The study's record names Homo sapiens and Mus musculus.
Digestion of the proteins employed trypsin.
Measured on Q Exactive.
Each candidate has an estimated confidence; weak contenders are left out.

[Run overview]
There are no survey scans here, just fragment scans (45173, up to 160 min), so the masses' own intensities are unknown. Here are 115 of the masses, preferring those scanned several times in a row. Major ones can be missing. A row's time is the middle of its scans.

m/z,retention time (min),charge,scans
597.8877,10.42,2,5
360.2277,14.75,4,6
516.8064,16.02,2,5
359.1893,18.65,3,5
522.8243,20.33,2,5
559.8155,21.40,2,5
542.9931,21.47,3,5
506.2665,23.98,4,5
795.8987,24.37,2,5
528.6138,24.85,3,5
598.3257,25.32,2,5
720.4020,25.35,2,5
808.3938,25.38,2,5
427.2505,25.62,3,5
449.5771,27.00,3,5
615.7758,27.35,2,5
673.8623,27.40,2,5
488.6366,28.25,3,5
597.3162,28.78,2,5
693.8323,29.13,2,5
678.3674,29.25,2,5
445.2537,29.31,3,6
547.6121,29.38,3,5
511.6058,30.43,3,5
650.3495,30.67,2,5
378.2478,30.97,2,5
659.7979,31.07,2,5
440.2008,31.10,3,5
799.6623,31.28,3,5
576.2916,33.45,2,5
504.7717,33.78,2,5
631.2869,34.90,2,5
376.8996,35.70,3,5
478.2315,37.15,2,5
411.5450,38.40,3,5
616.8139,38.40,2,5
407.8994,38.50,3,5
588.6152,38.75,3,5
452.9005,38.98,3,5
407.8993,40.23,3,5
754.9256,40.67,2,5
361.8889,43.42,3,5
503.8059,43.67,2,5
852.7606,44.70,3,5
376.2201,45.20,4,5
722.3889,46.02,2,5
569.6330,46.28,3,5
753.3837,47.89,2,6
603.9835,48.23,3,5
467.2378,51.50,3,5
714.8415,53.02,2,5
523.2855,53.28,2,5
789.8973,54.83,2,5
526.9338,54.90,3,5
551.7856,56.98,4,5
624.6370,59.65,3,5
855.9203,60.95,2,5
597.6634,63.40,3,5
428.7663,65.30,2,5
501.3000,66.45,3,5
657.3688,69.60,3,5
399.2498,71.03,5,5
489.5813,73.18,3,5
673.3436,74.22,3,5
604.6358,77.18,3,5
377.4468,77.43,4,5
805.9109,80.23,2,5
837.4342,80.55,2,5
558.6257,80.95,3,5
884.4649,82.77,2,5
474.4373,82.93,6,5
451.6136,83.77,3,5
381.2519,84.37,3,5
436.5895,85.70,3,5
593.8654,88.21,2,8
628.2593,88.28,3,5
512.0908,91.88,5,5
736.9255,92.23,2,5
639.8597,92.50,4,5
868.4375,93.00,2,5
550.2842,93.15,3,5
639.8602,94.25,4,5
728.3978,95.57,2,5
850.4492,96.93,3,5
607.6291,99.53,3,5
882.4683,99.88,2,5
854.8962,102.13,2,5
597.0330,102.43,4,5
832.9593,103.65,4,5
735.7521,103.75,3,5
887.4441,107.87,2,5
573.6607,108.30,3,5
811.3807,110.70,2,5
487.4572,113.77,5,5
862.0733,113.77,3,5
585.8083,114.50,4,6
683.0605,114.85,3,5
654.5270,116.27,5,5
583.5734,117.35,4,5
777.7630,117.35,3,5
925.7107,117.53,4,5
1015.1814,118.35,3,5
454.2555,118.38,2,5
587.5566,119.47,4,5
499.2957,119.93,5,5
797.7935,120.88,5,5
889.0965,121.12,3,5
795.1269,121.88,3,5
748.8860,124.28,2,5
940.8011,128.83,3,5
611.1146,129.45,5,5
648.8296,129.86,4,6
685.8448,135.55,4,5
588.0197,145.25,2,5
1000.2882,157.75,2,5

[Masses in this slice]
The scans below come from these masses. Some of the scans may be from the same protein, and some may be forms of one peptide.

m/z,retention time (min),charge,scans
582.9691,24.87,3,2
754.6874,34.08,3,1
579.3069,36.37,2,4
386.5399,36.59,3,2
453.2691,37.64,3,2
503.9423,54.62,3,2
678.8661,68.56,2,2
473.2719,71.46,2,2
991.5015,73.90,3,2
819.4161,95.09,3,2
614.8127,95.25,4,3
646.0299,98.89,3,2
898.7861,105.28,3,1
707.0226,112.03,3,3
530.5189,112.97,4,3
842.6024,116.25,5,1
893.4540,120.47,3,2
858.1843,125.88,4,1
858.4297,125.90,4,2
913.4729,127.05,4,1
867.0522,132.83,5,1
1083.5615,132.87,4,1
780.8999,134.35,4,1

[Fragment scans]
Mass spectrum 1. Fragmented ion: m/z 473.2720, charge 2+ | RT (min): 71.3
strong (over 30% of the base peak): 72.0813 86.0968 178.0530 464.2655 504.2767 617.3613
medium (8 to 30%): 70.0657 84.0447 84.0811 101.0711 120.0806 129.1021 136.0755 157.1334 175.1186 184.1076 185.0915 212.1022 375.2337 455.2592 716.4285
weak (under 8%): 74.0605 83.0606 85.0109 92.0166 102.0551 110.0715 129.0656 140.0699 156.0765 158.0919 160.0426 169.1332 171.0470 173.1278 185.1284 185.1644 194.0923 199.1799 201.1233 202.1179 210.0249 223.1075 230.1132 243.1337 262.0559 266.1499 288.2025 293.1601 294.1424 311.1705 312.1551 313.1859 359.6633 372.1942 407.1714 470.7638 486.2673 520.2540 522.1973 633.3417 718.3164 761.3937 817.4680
Sequence: QTVLESIR
P(correct): 0.99
Other candidates: none close
From: ATPase family AAA domain-containing protein 3A (ATAD3A, Q9NVI7) (or a close relative)
Matched peaks:
  86.0968 imm L/I
  464.2655 prec-H2O++
  72.0813 imm V
  504.2767 y4
  617.3613 y5
  716.4285 y6
  375.2337 y3
  175.1186 y1
  212.1022 b2-H2O
  84.0447 imm E-H2O
  101.0711 a1
  173.1278 TV-CO internal
  102.0551 imm E
  312.1551 b3-NH3
  230.1132 b2
  311.1705 b3-H2O
  201.1233 TV internal
  202.1179 a2
  243.1337 LE internal
  74.0605 imm T
  486.2673 y4-H2O
  288.2025 y2
  158.0919 y1-NH3

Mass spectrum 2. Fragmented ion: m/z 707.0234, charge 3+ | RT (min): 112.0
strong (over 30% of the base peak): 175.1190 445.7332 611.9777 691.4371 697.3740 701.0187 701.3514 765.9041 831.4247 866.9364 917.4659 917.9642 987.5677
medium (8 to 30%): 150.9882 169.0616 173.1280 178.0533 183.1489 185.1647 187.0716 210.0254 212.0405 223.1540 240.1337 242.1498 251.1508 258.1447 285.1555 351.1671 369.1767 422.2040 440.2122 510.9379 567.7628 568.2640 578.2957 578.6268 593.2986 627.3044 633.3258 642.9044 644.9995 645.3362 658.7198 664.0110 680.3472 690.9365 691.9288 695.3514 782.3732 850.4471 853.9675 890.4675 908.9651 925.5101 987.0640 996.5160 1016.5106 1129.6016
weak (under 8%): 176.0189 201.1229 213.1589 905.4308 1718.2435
Sequence: EGVTAMHKLFDWANTSRR
P(correct): 0.99
Other candidates: none close
From: ATPase family AAA domain-containing protein 3A (ATAD3A, Q9NVI7) (or a close relative)
Matched peaks:
  701.3514 prec-NH3+++
  917.9642 y15++ M+1
  701.0187 prec-H2O+++
  765.9041 y12++
  831.4247 y13++
  917.4659 y15++
  866.9364 y14++
  445.7332 y7++
  697.3740 y11++
  611.9777 y15+++
  175.1190 y1
  187.0716 b2
  568.2640 y9-NH3++
  251.1508 y4-H2O++
  369.1767 b4-H2O
  664.0110 y17+++
  645.3362 y16+++ M+1
  908.9651 y15-NH3++
  633.3258 y10++
  258.1447 a3
  890.4675 y7
  440.2122 b5-H2O
  644.9995 y16+++
  173.1280 VT-CO internal
  169.0616 b2-H2O
  201.1229 VT internal

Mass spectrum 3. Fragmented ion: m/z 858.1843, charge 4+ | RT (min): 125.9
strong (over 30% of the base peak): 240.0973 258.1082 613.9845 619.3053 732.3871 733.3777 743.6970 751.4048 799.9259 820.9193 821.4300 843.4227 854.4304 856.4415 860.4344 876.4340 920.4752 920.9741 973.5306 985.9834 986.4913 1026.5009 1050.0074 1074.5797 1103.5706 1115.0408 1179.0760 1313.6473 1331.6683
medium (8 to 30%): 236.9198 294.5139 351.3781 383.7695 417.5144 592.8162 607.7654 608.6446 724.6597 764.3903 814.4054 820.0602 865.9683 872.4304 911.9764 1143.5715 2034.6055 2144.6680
Sequence: ELEHSRYAKDALNLAQMQEQTLQLEQQSK
P(correct): 0.90
Other candidates: none close
From: ATPase family AAA domain-containing protein 3A (ATAD3A, Q9NVI7)
Matched peaks:
  732.3871 y6
  619.3053 y5
  973.5306 y8
  986.4913 b17++ M+1
  856.4415 b15++
  920.9741 b16++ M+1
  860.4344 y7
  1050.0074 b18++
  920.4752 b16++
  820.9193 b14++
  843.4227 y7-NH3
  985.9834 b17++
  1074.5797 y9
  1313.6473 y11-H2O
  258.1082 QE internal
  1331.6683 y11
  613.9845 b16+++
  240.0973 QE-H2O internal
  764.3903 b13++
  592.8162 y10-H2O++

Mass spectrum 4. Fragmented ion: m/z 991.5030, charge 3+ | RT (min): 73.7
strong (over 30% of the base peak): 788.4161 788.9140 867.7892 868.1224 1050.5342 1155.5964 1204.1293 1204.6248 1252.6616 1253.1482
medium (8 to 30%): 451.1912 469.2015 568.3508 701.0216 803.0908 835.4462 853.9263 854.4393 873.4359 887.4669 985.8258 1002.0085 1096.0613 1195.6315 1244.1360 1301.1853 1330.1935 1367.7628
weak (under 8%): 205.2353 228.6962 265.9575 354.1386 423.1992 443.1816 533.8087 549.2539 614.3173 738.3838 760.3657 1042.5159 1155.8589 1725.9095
Sequence: GEGAGPPPPLPPAQPGAEGGGDRGLGDRPAPK
P(correct): 0.90
Other candidates: none close
From: ATPase family AAA domain-containing protein 3A (ATAD3A, Q9NVI7) (or a close relative)
Matched peaks:
  1204.6248 y25++ M+1
  1050.5342 y22++
  1252.6616 y26++
  1204.1293 y25++
  1155.5964 y24++
  1301.1853 y27++
  451.1912 b6-H2O
  853.9263 y18++
  873.4359 b10
  1244.1360 y26-NH3++
  985.8258 prec-NH3+++
  568.3508 y5
  469.2015 b6
  1002.0085 y21++
  1195.6315 y25-NH3++
  760.3657 b9
  533.8087 y10++
  354.1386 b5-H2O

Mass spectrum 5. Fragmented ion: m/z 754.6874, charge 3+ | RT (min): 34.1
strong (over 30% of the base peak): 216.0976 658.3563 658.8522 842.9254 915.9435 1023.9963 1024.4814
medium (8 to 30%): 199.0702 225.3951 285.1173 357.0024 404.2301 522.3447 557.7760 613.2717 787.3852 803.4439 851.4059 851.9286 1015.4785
Sequence: SQSEEQEEPAKTDQAVSKDR
P(correct): 0.90
Other candidates: none close
From: Calcium-independent phospholipase A2-gamma (PNPLA8, Q9NP80)
Matched peaks:
  216.0976 b2
  1023.9963 y18++
  842.9254 y15-NH3++
  915.9435 y16++
  658.3563 y12++
  1015.4785 y18-NH3++
  787.3852 y14++
  803.4439 y7
  613.2717 b11-H2O++
  199.0702 b2-NH3
  285.1173 b3-H2O

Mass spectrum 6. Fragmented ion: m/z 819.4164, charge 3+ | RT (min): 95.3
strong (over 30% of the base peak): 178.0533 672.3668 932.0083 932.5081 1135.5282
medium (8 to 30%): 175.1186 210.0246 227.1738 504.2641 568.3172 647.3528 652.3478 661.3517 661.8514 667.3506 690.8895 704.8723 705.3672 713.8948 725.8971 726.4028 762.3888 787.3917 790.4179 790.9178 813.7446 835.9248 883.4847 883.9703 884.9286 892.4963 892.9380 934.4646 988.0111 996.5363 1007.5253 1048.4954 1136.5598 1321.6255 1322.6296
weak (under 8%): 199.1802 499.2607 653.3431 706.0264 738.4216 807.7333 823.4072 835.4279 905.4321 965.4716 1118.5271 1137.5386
Sequence: GLGDRPAPKDKWSNFDPTGLER
P(correct): 0.99
Other candidates: none close
From: ATPase family AAA domain-containing protein 3A (ATAD3A, Q9NVI7) (or a close relative)
Matched peaks:
  672.3668 y6
  1135.5282 y10
  892.9380 b16++
  568.3172 b11++
  813.7446 prec-NH3+++
  175.1186 y1
  787.3917 y7
  661.8514 b12++ M+1
  934.4646 y8
  1322.6296 y11 M+1
  1007.5253 b10
  1048.4954 y9
  1321.6255 y11
  661.3517 b12++
  652.3478 b12-H2O++
  704.8723 b13++
  667.3506 b7
  892.4963 b9
  504.2641 b10++
  499.2607 b5
  835.4279 b15++

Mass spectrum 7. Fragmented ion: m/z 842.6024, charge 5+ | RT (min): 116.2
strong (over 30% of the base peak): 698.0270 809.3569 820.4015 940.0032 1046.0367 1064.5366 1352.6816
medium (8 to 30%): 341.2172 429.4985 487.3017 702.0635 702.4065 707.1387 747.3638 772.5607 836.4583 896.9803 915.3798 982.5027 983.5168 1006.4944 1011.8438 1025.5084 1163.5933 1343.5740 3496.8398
Sequence: not identified

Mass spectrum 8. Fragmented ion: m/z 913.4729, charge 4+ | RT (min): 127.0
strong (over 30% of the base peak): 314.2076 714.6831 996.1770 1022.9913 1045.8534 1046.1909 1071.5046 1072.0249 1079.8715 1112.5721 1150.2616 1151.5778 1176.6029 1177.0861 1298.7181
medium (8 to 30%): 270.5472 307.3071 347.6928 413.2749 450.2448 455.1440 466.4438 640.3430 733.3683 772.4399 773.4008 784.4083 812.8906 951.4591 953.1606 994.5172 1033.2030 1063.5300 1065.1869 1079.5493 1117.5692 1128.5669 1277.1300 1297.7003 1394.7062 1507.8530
Sequence: TVIVTPSQRDTVPLPPGGARGQLGNWMSPADFQR as its M+2 isotope
P(correct): 0.80
Other candidates: TVIVTPSQRDTVPLPPGGARGQLGN(deam)WMSPADFQR as its M+1 isotope, probability 0.05
Either deamidation, or the instrument picked a heavier isotope.
From: Phosphoenolpyruvate carboxykinase [GTP], mitochondrial (PCK2, Q16822)
Matched peaks (best match):
  1046.1909 y29+++ M+1
  1071.5046 y20++
  714.6831 y20+++
  1022.9913 y19++
  314.2076 b3
  1112.5721 y31+++
  1150.2616 y32+++
  1176.6029 y22++
  1045.8534 y29+++
  1079.5493 y30+++
  1297.7003 b12
  450.2448 y3
  1507.8530 b14
  640.3430 b12-H2O++
  733.3683 y6
  413.2749 b4

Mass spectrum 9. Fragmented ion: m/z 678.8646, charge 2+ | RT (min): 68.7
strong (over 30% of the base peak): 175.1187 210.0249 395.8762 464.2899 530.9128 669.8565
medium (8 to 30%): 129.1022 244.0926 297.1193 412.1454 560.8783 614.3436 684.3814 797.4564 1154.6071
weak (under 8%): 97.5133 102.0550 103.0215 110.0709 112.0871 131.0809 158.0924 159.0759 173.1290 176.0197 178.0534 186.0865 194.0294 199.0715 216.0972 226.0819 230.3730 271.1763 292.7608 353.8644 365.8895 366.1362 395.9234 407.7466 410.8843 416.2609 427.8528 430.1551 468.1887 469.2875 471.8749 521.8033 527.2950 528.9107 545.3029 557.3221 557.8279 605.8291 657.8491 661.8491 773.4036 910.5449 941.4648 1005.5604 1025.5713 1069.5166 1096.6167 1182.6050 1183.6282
Sequence: ENADIIREQIR
P(correct): 0.99
Other candidates: none close
From: ATPase family AAA domain-containing protein 3A (ATAD3A, Q9NVI7) (or a close relative)
Matched peaks:
  464.2899 y7++
  669.8565 prec-H2O++
  175.1187 y1
  614.3436 y10++
  797.4564 y6-NH3
  684.3814 y5-NH3
  1154.6071 a10
  244.0926 b2
  297.1193 b3-H2O
  412.1454 b4-H2O
  416.2609 y3
  1025.5713 y8-NH3
  1182.6050 b10
  102.0550 a1
  545.3029 y4
  226.0819 b2-H2O
  521.8033 y8++
  910.5449 y7-NH3
  1069.5166 b9
  941.4648 b8
  407.7466 y6++
  557.8279 y9++ M+1
  605.8291 y10-NH3++
  430.1551 b4
  271.1763 y2-NH3
  1096.6167 y9-NH3
  158.0924 y1-NH3
  186.0865 NA internal
  557.3221 y9++
  527.2950 y4-H2O
  216.0972 a2
  112.0871 imm R-NH3

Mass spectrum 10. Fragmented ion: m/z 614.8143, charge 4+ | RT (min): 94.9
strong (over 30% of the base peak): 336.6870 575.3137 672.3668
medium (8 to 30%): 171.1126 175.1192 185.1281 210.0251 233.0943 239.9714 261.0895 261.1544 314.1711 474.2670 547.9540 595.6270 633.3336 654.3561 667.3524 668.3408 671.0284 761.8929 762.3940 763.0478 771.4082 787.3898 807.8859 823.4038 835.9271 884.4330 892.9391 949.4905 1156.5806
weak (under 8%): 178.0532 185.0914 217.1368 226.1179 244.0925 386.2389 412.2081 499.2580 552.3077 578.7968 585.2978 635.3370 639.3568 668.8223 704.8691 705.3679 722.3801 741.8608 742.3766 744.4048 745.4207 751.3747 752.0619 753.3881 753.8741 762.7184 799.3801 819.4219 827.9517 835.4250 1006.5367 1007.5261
The same neutral mass as scan 6, in a different charge state and at about the same time. Recurring here: scan 6's b7, b10, b13++, b15++, b16++, y1, y6 and y7.
Sequence: GLGDRPAPKDKWSNFDPTGLER
P(correct): 0.99
Other candidates: none close
From: ATPase family AAA domain-containing protein 3A (ATAD3A, Q9NVI7) (or a close relative)
Matched peaks:
  672.3668 y6
  336.6870 y6++
  575.3137 y5
  474.2670 y4
  892.9391 b16++
  595.6270 b16+++
  667.3524 b7
  171.1126 b2
  654.3561 y6-H2O
  175.1192 y1
  787.3898 y7
  762.3940 b14++ M+1
  763.0478 y20+++ M+1
  884.4330 b16-NH3++
  761.8929 b14++
  835.9271 b15++ M+1
  705.3679 y18+++
  499.2580 b5
  704.8691 b13++
  1007.5261 b10
  835.4250 b15++
  639.3568 a7
  762.7184 y20+++

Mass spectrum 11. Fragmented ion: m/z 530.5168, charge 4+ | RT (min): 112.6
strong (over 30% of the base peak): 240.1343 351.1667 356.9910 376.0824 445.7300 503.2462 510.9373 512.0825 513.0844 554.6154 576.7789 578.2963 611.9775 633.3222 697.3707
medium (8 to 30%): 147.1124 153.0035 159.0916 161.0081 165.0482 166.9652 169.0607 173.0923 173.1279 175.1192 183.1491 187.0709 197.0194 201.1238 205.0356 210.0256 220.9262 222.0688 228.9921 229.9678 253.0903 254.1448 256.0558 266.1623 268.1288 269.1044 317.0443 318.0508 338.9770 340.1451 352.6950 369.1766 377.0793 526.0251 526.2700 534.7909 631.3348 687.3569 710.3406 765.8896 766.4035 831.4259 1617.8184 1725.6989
Same neutral mass as scan 2, in a different charge state. Shared peaks include that scan's b2, y1, y7++, y10++, y11++, y12++, y13++ and y15+++.
Sequence: EGVTAMHKLFDWANTSRR
P(correct): 0.99
Other candidates: none close
From: ATPase family AAA domain-containing protein 3A (ATAD3A, Q9NVI7) (or a close relative)
Matched peaks:
  611.9775 y15+++
  445.7300 y7++
  697.3707 y11++
  633.3222 y10++
  578.2963 y14+++
  510.9373 y12+++
  576.7789 y9++
  503.2462 y8++
  554.6154 y13+++
  526.2700 prec-NH3++++
  369.1766 b4-H2O
  201.1238 VT internal
  175.1192 y1
  765.8896 y12++
  340.1451 AMH internal
  159.0916 imm W
  266.1623 HK internal
  173.1279 VT-CO internal
  831.4259 y13++
  173.0923 TA internal
  187.0709 b2
  687.3569 y6-NH3
  269.1044 MH internal
  169.0607 b2-H2O
  268.1288 b3-H2O
  352.6950 y6++

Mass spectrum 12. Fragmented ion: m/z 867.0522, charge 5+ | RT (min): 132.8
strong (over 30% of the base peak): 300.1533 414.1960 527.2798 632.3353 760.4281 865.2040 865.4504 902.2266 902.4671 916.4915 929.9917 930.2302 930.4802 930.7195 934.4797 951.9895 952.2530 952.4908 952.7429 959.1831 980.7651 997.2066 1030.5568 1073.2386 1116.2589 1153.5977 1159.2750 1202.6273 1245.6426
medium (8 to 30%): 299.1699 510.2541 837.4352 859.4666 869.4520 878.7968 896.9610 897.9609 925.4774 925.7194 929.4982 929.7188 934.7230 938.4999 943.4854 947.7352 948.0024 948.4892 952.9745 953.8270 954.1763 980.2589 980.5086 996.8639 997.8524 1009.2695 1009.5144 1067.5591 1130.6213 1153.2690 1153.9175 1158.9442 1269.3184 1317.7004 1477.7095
Sequence: DALNLAQMQEQTLQLEQQSKLKEYEAAVEQLKSEQIR
P(correct): 0.90
Other candidates: none close
From: ATPase family AAA domain-containing protein 3A (ATAD3A, Q9NVI7)
Matched peaks:
  952.4908 y16-NH3++
  1159.2750 y29+++ M+1
  414.1960 b4
  997.2066 y25+++ M+1
  300.1533 b3
  959.1831 y24+++
  1116.2589 y28+++
  527.2798 b5
  916.4915 y23+++
  1030.5568 y26+++
  1153.5977 b30+++
  1202.6273 y30+++
  1073.2386 y27+++
  951.9895 y16-H2O++
  632.3353 y5
  760.4281 y6
  996.8639 y25+++
  878.7968 y22+++
  1130.6213 y9
  299.1699 ALN internal
  1158.9442 y29+++
  1317.7004 y22++
  896.9610 y15++
  510.2541 b5-NH3

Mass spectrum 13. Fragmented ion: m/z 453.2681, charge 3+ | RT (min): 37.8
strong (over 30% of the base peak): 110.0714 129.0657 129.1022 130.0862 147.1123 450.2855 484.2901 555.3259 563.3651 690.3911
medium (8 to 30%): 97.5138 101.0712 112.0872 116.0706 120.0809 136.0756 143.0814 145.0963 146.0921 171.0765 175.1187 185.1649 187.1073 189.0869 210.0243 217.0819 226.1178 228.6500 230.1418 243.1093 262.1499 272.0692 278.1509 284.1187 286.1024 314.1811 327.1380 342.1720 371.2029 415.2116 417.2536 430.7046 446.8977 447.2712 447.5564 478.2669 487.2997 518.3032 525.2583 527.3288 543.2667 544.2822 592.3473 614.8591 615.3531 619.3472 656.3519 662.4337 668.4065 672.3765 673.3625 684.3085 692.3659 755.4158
Sequence: VRDIAIATRNTK
P(correct): 0.99
Other candidates: none close
From: ATPase family AAA domain-containing protein 3A (ATAD3A, Q9NVI7) (or a close relative)
Matched peaks:
  555.3259 b5
  129.1022 y1-H2O
  690.3911 y6
  484.2901 b4
  147.1123 y1
  130.0862 y1-NH3
  120.0809 b2-NH3++
  619.3472 y5
  668.4065 b6
  371.2029 b3
  116.0706 y2-NH3++
  673.3625 y6-NH3
  527.3288 a5
  112.0872 imm R-NH3
  672.3765 y6-H2O
  518.3032 y4
  447.2712 prec-H2O+++

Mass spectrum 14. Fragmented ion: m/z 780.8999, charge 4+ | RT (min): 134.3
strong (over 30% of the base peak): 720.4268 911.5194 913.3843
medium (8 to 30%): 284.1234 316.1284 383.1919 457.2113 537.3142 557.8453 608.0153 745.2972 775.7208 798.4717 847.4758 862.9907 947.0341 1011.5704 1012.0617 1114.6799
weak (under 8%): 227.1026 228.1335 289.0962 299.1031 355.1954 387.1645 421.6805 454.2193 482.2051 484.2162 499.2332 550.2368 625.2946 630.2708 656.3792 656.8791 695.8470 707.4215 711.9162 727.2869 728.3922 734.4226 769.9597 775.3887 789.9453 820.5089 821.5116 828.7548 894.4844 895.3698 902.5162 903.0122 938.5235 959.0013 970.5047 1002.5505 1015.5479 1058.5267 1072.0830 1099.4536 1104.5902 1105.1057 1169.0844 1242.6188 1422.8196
Sequence: QC(cam)PIMDPAWEAPEGVPIDAIIFGGRRPK
P(correct): 0.90
Other candidates: none close
From: Phosphoenolpyruvate carboxykinase [GTP], mitochondrial (PCK2, Q16822)
Matched peaks:
  911.5194 y17++
  720.4268 y13++
  913.3843 b8
  798.4717 y15++
  947.0341 y18++
  745.2972 b6
  608.0153 y17+++
  557.8453 y10++
  457.2113 PIMD internal
  383.1919 PEGV internal
  284.1234 DPA internal
  316.1284 WE internal
  862.9907 y16++
  1114.6799 y10
  903.0122 y17-NH3++
  289.0962 b2
  227.1026 PE internal
  727.2869 b6-H2O
  484.2162 PAWE internal
  1099.4536 b9
  630.2708 b5
  482.2051 b4-NH3
  895.3698 b8-H2O
  387.1645 AWE internal
  902.5162 y17-H2O++
  499.2332 b4
  938.5235 y18-NH3++
  1002.5505 y19-H2O++
  769.9597 y14++
  1104.5902 y20++
  711.9162 y13-NH3++
  1422.8196 y13-NH3

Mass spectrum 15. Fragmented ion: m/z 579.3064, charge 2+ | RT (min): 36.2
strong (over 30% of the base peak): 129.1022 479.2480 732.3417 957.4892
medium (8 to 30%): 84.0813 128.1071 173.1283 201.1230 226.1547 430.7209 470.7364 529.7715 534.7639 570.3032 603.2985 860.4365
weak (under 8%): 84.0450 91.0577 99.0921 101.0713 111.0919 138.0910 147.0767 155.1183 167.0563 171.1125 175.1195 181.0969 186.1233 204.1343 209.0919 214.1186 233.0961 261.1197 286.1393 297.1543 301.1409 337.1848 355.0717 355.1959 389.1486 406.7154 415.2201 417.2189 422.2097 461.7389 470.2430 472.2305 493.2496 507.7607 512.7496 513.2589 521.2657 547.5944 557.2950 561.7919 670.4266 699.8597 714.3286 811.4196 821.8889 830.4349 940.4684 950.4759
Sequence: VTPKEWRNQ
P(correct): 0.99
Other candidates: none close
From: Cytochrome c oxidase subunit 7B, mitochondrial (COX7B, P24311)
Matched peaks:
  479.2480 y7++
  732.3417 y5
  957.4892 y7
  173.1283 a2
  226.1547 PK internal
  603.2985 y4
  430.7209 y6++
  570.3032 prec-H2O++
  860.4365 y6
  201.1230 b2
  529.7715 y8++
  470.7364 y7-NH3++
  84.0813 imm K-NH3
  355.1959 PKE internal
  101.0713 imm Q
  417.2189 y3
  422.2097 y6-NH3++
  84.0450 imm E-H2O
  147.0767 y1
  714.3286 y5-H2O
  470.2430 y7-H2O++
  472.2305 EWR internal
  337.1848 PKE-H2O internal
  940.4684 y7-NH3
  261.1197 y2
  811.4196 PKEWRN internal

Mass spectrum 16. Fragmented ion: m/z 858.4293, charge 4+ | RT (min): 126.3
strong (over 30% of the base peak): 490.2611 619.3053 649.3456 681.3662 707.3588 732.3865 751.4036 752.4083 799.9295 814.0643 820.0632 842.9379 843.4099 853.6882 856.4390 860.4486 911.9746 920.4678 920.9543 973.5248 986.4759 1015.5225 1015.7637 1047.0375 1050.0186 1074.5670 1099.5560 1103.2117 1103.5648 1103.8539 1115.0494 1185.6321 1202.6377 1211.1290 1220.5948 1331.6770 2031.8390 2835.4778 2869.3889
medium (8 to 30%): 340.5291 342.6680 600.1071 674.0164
Sequence: ELEHSRYAKDALNLAQMQEQTLQLEQQSK as its M+1 isotope
P(correct): 0.70
Other candidates: ELEHSRYAKDALNLAQMQ(deam)EQTLQLEQQSK, probability 0.05; ELEHSRYAKDALNLAQ(deam)MQEQTLQLEQQSK, probability 0.05
From: ATPase family AAA domain-containing protein 3A (ATAD3A, Q9NVI7)
Matched peaks (best match):
  973.5248 y8
  732.3865 y6
  860.4486 y7
  1331.6770 y11
  920.4678 b16++
  856.4390 b15++
  1074.5670 y9
  1050.0186 b18++
  619.3053 y5
  1202.6377 y10
  986.4759 b8
  707.3588 b12++
  490.2611 y4
  843.4099 y7-NH3

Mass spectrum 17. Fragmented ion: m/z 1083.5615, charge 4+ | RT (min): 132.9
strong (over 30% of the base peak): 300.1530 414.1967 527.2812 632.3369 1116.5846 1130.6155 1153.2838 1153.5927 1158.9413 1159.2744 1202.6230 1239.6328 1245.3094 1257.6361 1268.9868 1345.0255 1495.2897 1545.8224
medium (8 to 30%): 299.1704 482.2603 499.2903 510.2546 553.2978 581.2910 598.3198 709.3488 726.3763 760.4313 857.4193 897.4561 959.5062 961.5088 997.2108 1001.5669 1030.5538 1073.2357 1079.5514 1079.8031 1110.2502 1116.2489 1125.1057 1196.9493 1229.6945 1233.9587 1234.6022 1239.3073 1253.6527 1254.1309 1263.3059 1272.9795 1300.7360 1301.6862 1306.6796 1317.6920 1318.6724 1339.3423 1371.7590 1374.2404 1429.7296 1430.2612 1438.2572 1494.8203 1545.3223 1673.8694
Same neutral mass as scan 12, in a different charge state and at about the same time. Recurring here: that scan's y6, y9, y22++, y26+++, y27+++, y28+++, y29+++ and y30+++.
Sequence: DALNLAQMQEQTLQLEQQSKLKEYEAAVEQLKSEQIR
P(correct): 0.99
Other candidates: none close
From: ATPase family AAA domain-containing protein 3A (ATAD3A, Q9NVI7)
Matched peaks:
  1268.9868 y32+++
  1159.2744 y29+++ M+1
  414.1967 b4
  1202.6230 y30+++
  527.2812 b5
  1245.3094 y31+++
  1116.5846 y19-NH3++
  300.1530 b3
  1153.5927 b30+++
  1130.6155 y9
  1545.8224 y26++ M+1
  1158.9413 y29+++
  632.3369 y5
  598.3198 b6
  299.1704 ALN internal
  760.4313 y6
  1306.6796 y33+++
  1073.2357 y27+++
  581.2910 b6-NH3
  1001.5669 y8
  1317.6920 y22++
  1229.6945 y10
  1116.2489 y28+++
  1438.2572 y24++
  510.2546 b5-NH3
  1374.2404 y23++
  1371.7590 y12
  1494.8203 y25++
  499.2903 a5
  1300.7360 y11
  1233.9587 b32+++
  1429.7296 y24-NH3++
  1673.8694 y28++
  857.4193 b8
  1545.3223 y26++
  726.3763 b7
  1030.5538 y26+++
  709.3488 b7-NH3
  1125.1057 y19++

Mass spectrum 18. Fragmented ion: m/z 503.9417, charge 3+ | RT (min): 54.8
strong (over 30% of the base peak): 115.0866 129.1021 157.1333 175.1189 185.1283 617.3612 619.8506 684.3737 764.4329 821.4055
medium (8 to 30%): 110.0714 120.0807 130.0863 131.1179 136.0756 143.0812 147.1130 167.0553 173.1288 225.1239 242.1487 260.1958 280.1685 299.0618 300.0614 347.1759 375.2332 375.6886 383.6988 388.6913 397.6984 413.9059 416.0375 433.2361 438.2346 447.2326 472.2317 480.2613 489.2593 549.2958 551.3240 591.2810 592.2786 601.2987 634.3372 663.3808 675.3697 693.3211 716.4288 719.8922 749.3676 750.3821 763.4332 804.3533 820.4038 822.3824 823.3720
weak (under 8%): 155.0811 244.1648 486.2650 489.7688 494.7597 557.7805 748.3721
Relative to scan 1, the neutral mass is about 564.27 Da heavier. The peaks in common include scan 1's y1, y3, y5 and y6.
Sequence: AAEHRQTVLESIR
P(correct): 0.99
Other candidates: none close
From: ATPase family AAA domain-containing protein 3A (ATAD3A, Q9NVI7)
Matched peaks:
  617.3612 y5
  619.8506 y10++
  684.3737 y11++
  115.0866 a2
  175.1189 y1
  110.0714 imm H
  143.0812 b2
  397.6984 b7++
  388.6913 b7-H2O++
  551.3240 y9++
  375.2332 y3
  719.8922 y12++
  675.3697 y11-H2O++
  716.4288 y6
  447.2326 b8++
  347.1759 b6++
  480.2613 y12+++
  486.2650 y4-H2O

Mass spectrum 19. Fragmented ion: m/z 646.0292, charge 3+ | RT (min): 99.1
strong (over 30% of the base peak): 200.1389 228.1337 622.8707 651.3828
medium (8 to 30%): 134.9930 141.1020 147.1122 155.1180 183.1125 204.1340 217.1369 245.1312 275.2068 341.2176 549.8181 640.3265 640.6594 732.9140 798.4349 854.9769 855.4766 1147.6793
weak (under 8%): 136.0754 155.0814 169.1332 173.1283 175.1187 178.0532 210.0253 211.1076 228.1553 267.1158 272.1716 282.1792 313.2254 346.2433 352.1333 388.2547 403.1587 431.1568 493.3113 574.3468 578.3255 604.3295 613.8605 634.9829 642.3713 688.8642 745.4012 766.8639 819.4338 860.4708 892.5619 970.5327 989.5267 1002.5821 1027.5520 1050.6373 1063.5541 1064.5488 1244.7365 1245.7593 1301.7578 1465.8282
Sequence: NILMYGPPGTGKTLFAKK
P(correct): 0.99
Other candidates: none close
From: ATPase family AAA domain-containing protein 3A (ATAD3A, Q9NVI7)
Matched peaks:
  200.1389 a2
  228.1337 b2
  622.8707 y12++
  651.3828 y13++
  732.9140 y14++
  341.2176 b3
  1147.6793 y11
  855.4766 y16++ M+1
  798.4349 y15++
  854.9769 y16++
  217.1369 LM-CO internal
  147.1122 y1
  245.1312 LM internal
  275.2068 y2
  613.8605 y12-H2O++
  155.0814 GP internal
  136.0754 imm Y
  1301.7578 y13
  574.3468 y11++
  1050.6373 y10
  1244.7365 y12
  642.3713 y13-H2O++
  346.2433 y3
  892.5619 y8
  211.1076 b2-NH3
  352.1333 MYG internal
  493.3113 y4
  313.2254 a3

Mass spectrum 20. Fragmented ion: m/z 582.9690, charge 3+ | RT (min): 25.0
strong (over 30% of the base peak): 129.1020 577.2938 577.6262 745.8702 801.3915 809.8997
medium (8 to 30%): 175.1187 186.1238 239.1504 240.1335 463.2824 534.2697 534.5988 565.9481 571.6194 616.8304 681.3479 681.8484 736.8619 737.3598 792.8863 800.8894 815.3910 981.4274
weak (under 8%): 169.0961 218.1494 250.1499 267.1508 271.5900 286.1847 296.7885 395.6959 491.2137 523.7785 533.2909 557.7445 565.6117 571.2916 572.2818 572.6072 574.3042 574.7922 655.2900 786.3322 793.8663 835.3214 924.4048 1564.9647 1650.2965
Sequence: KQEESVQKQEAMRR
P(correct): 0.99
Other candidates: none close
From: ATPase family AAA domain-containing protein 3A (ATAD3A, Q9NVI7) (or a close relative)
Matched peaks:
  809.8997 y13++
  745.8702 y12++
  577.6262 prec-NH3+++ M+1
  577.2938 prec-NH3+++
  801.3915 y13-NH3++
  800.8894 y13-H2O++
  681.8484 y11++ M+1
  175.1187 y1
  616.8304 y10++
  737.3598 y12-NH3++
  681.3479 y11++
  534.2697 b9-H2O++
  240.1335 b2-NH3
  736.8619 y12-H2O++
  239.1504 b2-H2O
  523.7785 y8++
  533.2909 y4
  395.6959 y6++
  267.1508 y4++

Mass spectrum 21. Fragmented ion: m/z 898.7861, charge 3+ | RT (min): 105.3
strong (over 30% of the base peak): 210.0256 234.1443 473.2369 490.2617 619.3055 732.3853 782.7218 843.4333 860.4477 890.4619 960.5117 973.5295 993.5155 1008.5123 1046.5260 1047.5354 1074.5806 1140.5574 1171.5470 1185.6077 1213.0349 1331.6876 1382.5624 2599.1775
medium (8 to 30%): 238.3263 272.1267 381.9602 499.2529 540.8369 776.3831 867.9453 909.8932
Relative to scan 3, the neutral mass is about 735.37 Da lighter. Shared peaks include that scan's y5, y6, y7, y8, y9 and y11.
Sequence: YAKDALNLAQM(ox)QEQTLQLEQQSK
P(correct): 0.90
Other candidates: none close
From: ATPase family AAA domain-containing protein 3A (ATAD3A, Q9NVI7)
Matched peaks:
  732.3853 y6
  1074.5806 y9
  973.5295 y8
  619.3055 y5
  860.4477 y7
  1331.6876 y11
  490.2617 y4
  1185.6077 y10-NH3
  960.5117 b9
  473.2369 y4-NH3
  234.1443 y2
  499.2529 QLEQ internal
  776.3831 b7

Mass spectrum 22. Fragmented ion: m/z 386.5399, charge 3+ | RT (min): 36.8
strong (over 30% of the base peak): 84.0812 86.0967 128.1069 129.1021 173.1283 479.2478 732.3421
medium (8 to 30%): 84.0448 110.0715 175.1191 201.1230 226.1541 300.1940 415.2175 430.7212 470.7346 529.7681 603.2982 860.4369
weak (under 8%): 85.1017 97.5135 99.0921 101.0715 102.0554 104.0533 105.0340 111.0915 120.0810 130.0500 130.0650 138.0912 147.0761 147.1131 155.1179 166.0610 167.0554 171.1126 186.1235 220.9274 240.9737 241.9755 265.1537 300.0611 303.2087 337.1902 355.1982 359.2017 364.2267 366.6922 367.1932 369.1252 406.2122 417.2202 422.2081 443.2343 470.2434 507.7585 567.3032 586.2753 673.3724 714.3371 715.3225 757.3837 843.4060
Same neutral mass as scan 15, in a different charge state. Recurring here: that scan's y1, y3, y4, y5, y6, y6++, y7++ and y8++.
Sequence: VTPKEWRNQ
P(correct): 0.99
Other candidates: none close
From: Cytochrome c oxidase subunit 7B, mitochondrial (COX7B, P24311)
Matched peaks:
  732.3421 y5
  173.1283 a2
  479.2478 y7++
  84.0812 imm K-NH3
  603.2982 y4
  430.7212 y6++
  860.4369 y6
  201.1230 b2
  226.1541 PK internal
  470.7346 y7-NH3++
  529.7681 y8++
  84.0448 imm E-H2O
  422.2081 y6-NH3++
  355.1982 PKE internal
  130.0500 y1-NH3
  417.2202 y3
  102.0554 imm E
  470.2434 y7-H2O++
  147.0761 y1
  714.3371 y5-H2O
  843.4060 y6-NH3
  101.0715 imm Q
  586.2753 y4-NH3

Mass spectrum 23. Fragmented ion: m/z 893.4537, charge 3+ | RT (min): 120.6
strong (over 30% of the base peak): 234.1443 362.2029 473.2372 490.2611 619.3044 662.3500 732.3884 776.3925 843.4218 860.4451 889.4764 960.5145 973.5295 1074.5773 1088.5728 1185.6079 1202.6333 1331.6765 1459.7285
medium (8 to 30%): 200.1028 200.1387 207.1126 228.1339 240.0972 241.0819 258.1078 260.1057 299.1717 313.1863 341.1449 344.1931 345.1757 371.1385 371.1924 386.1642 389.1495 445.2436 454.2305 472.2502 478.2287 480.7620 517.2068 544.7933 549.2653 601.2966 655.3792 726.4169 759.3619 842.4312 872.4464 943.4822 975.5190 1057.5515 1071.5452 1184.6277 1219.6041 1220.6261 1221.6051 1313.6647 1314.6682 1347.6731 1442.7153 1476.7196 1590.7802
Relative to scan 21, the neutral mass is about 16.00 Da lighter. The peaks in common include that scan's y2, y4, y5, y6, y7, y8, y9 and y11.
Sequence: YAKDALNLAQMQEQTLQLEQQSK
P(correct): 0.99
Other candidates: none close
From: ATPase family AAA domain-containing protein 3A (ATAD3A, Q9NVI7)
Matched peaks:
  732.3884 y6
  619.3044 y5
  860.4451 y7
  1074.5773 y9
  973.5295 y8
  1331.6765 y11
  1202.6333 y10
  776.3925 b7
  490.2611 y4
  889.4764 b8
  843.4218 y7-NH3
  960.5145 b9
  1088.5728 b10
  234.1443 y2
  1459.7285 y12
  1185.6079 y10-NH3
  473.2372 y4-NH3
  662.3500 b6
  362.2029 y3
  260.1057 QM internal
  258.1078 QE internal
  472.2502 y4-H2O
  1590.7802 y13
  200.1028 AQ internal
  1442.7153 y12-NH3
  842.4312 y7-H2O
  240.0972 QE-H2O internal
  1314.6682 y11-H2O M+1
  549.2653 b5
  1219.6041 b11
  1313.6647 y11-H2O
  1057.5515 y9-NH3
  228.1339 LN internal
  544.7933 b10++
  601.2966 y5-H2O
  344.1931 y3-H2O
  478.2287 b4
  759.3619 b7-NH3
  445.2436 b8++
  345.1757 y3-NH3
  1071.5452 b10-NH3
  943.4822 b9-NH3
  207.1126 a2
  872.4464 b8-NH3
  299.1717 ALN internal
  517.2068 QMQE internal
  200.1387 AK internal
  1347.6731 b12
  480.7620 b9++
  371.1924 QLE internal
  386.1642 QEQ internal
  1476.7196 b13
  389.1495 MQE internal
  371.1385 MQE-H2O internal
  1184.6277 y10-H2O
  313.1863 LAQ internal

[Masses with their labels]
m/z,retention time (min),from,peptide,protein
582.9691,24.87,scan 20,KQEESVQKQEAMRR,ATAD3A (or a close relative)
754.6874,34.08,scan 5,SQSEEQEEPAKTDQAVSKDR,PNPLA8
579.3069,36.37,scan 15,VTPKEWRNQ,COX7B
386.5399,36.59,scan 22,VTPKEWRNQ,COX7B
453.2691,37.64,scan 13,VRDIAIATRNTK,ATAD3A (or a close relative)
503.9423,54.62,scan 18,AAEHRQTVLESIR,ATAD3A
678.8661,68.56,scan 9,ENADIIREQIR,ATAD3A (or a close relative)
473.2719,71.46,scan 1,QTVLESIR,ATAD3A (or a close relative)
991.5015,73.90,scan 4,GEGAGPPPPLPPAQPGAEGGGDRGLGDRPAPK,ATAD3A (or a close relative)
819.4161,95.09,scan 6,GLGDRPAPKDKWSNFDPTGLER,ATAD3A (or a close relative)
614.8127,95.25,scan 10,GLGDRPAPKDKWSNFDPTGLER,ATAD3A (or a close relative)
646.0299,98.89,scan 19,NILMYGPPGTGKTLFAKK,ATAD3A
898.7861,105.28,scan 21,YAKDALNLAQM(ox)QEQTLQLEQQSK,ATAD3A
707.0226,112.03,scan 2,EGVTAMHKLFDWANTSRR,ATAD3A (or a close relative)
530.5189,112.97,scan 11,EGVTAMHKLFDWANTSRR,ATAD3A (or a close relative)
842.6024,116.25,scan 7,unassigned,-
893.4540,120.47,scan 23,YAKDALNLAQMQEQTLQLEQQSK,ATAD3A
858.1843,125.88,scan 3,ELEHSRYAKDALNLAQMQEQTLQLEQQSK,ATAD3A
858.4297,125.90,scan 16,ELEHSRYAKDALNLAQMQEQTLQLEQQSK as its M+1 isotope (modification uncertain),ATAD3A
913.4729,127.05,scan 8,TVIVTPSQRDTVPLPPGGARGQLGNWMSPADFQR as its M+2 isotope (uncertain),PCK2
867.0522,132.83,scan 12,DALNLAQMQEQTLQLEQQSKLKEYEAAVEQLKSEQIR,ATAD3A
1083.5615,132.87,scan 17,DALNLAQMQEQTLQLEQQSKLKEYEAAVEQLKSEQIR,ATAD3A
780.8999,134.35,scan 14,QC(cam)PIMDPAWEAPEGVPIDAIIFGGRRPK,PCK2

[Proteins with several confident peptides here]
- Scans 1, 2, 3, 4, 6, 9, 10, 11, 12, 13, 16, 17, 18, 19, 20, 21 and 23: 12 peptides of ATPase family AAA domain-containing protein 3A (ATAD3A, Q9NVI7). These scans cover residues 13-57, 64-109, 158-171, 202-212, 215-227, 328-339, 347-364 and 387-404 of its 586 residues. 7 of the peptides could also come from a close relative.
- Scans 8 and 14: 2 peptides of Phosphoenolpyruvate carboxykinase [GTP], mitochondrial (PCK2, Q16822). These scans cover residues 109-142 and 430-457 of its 640 residues.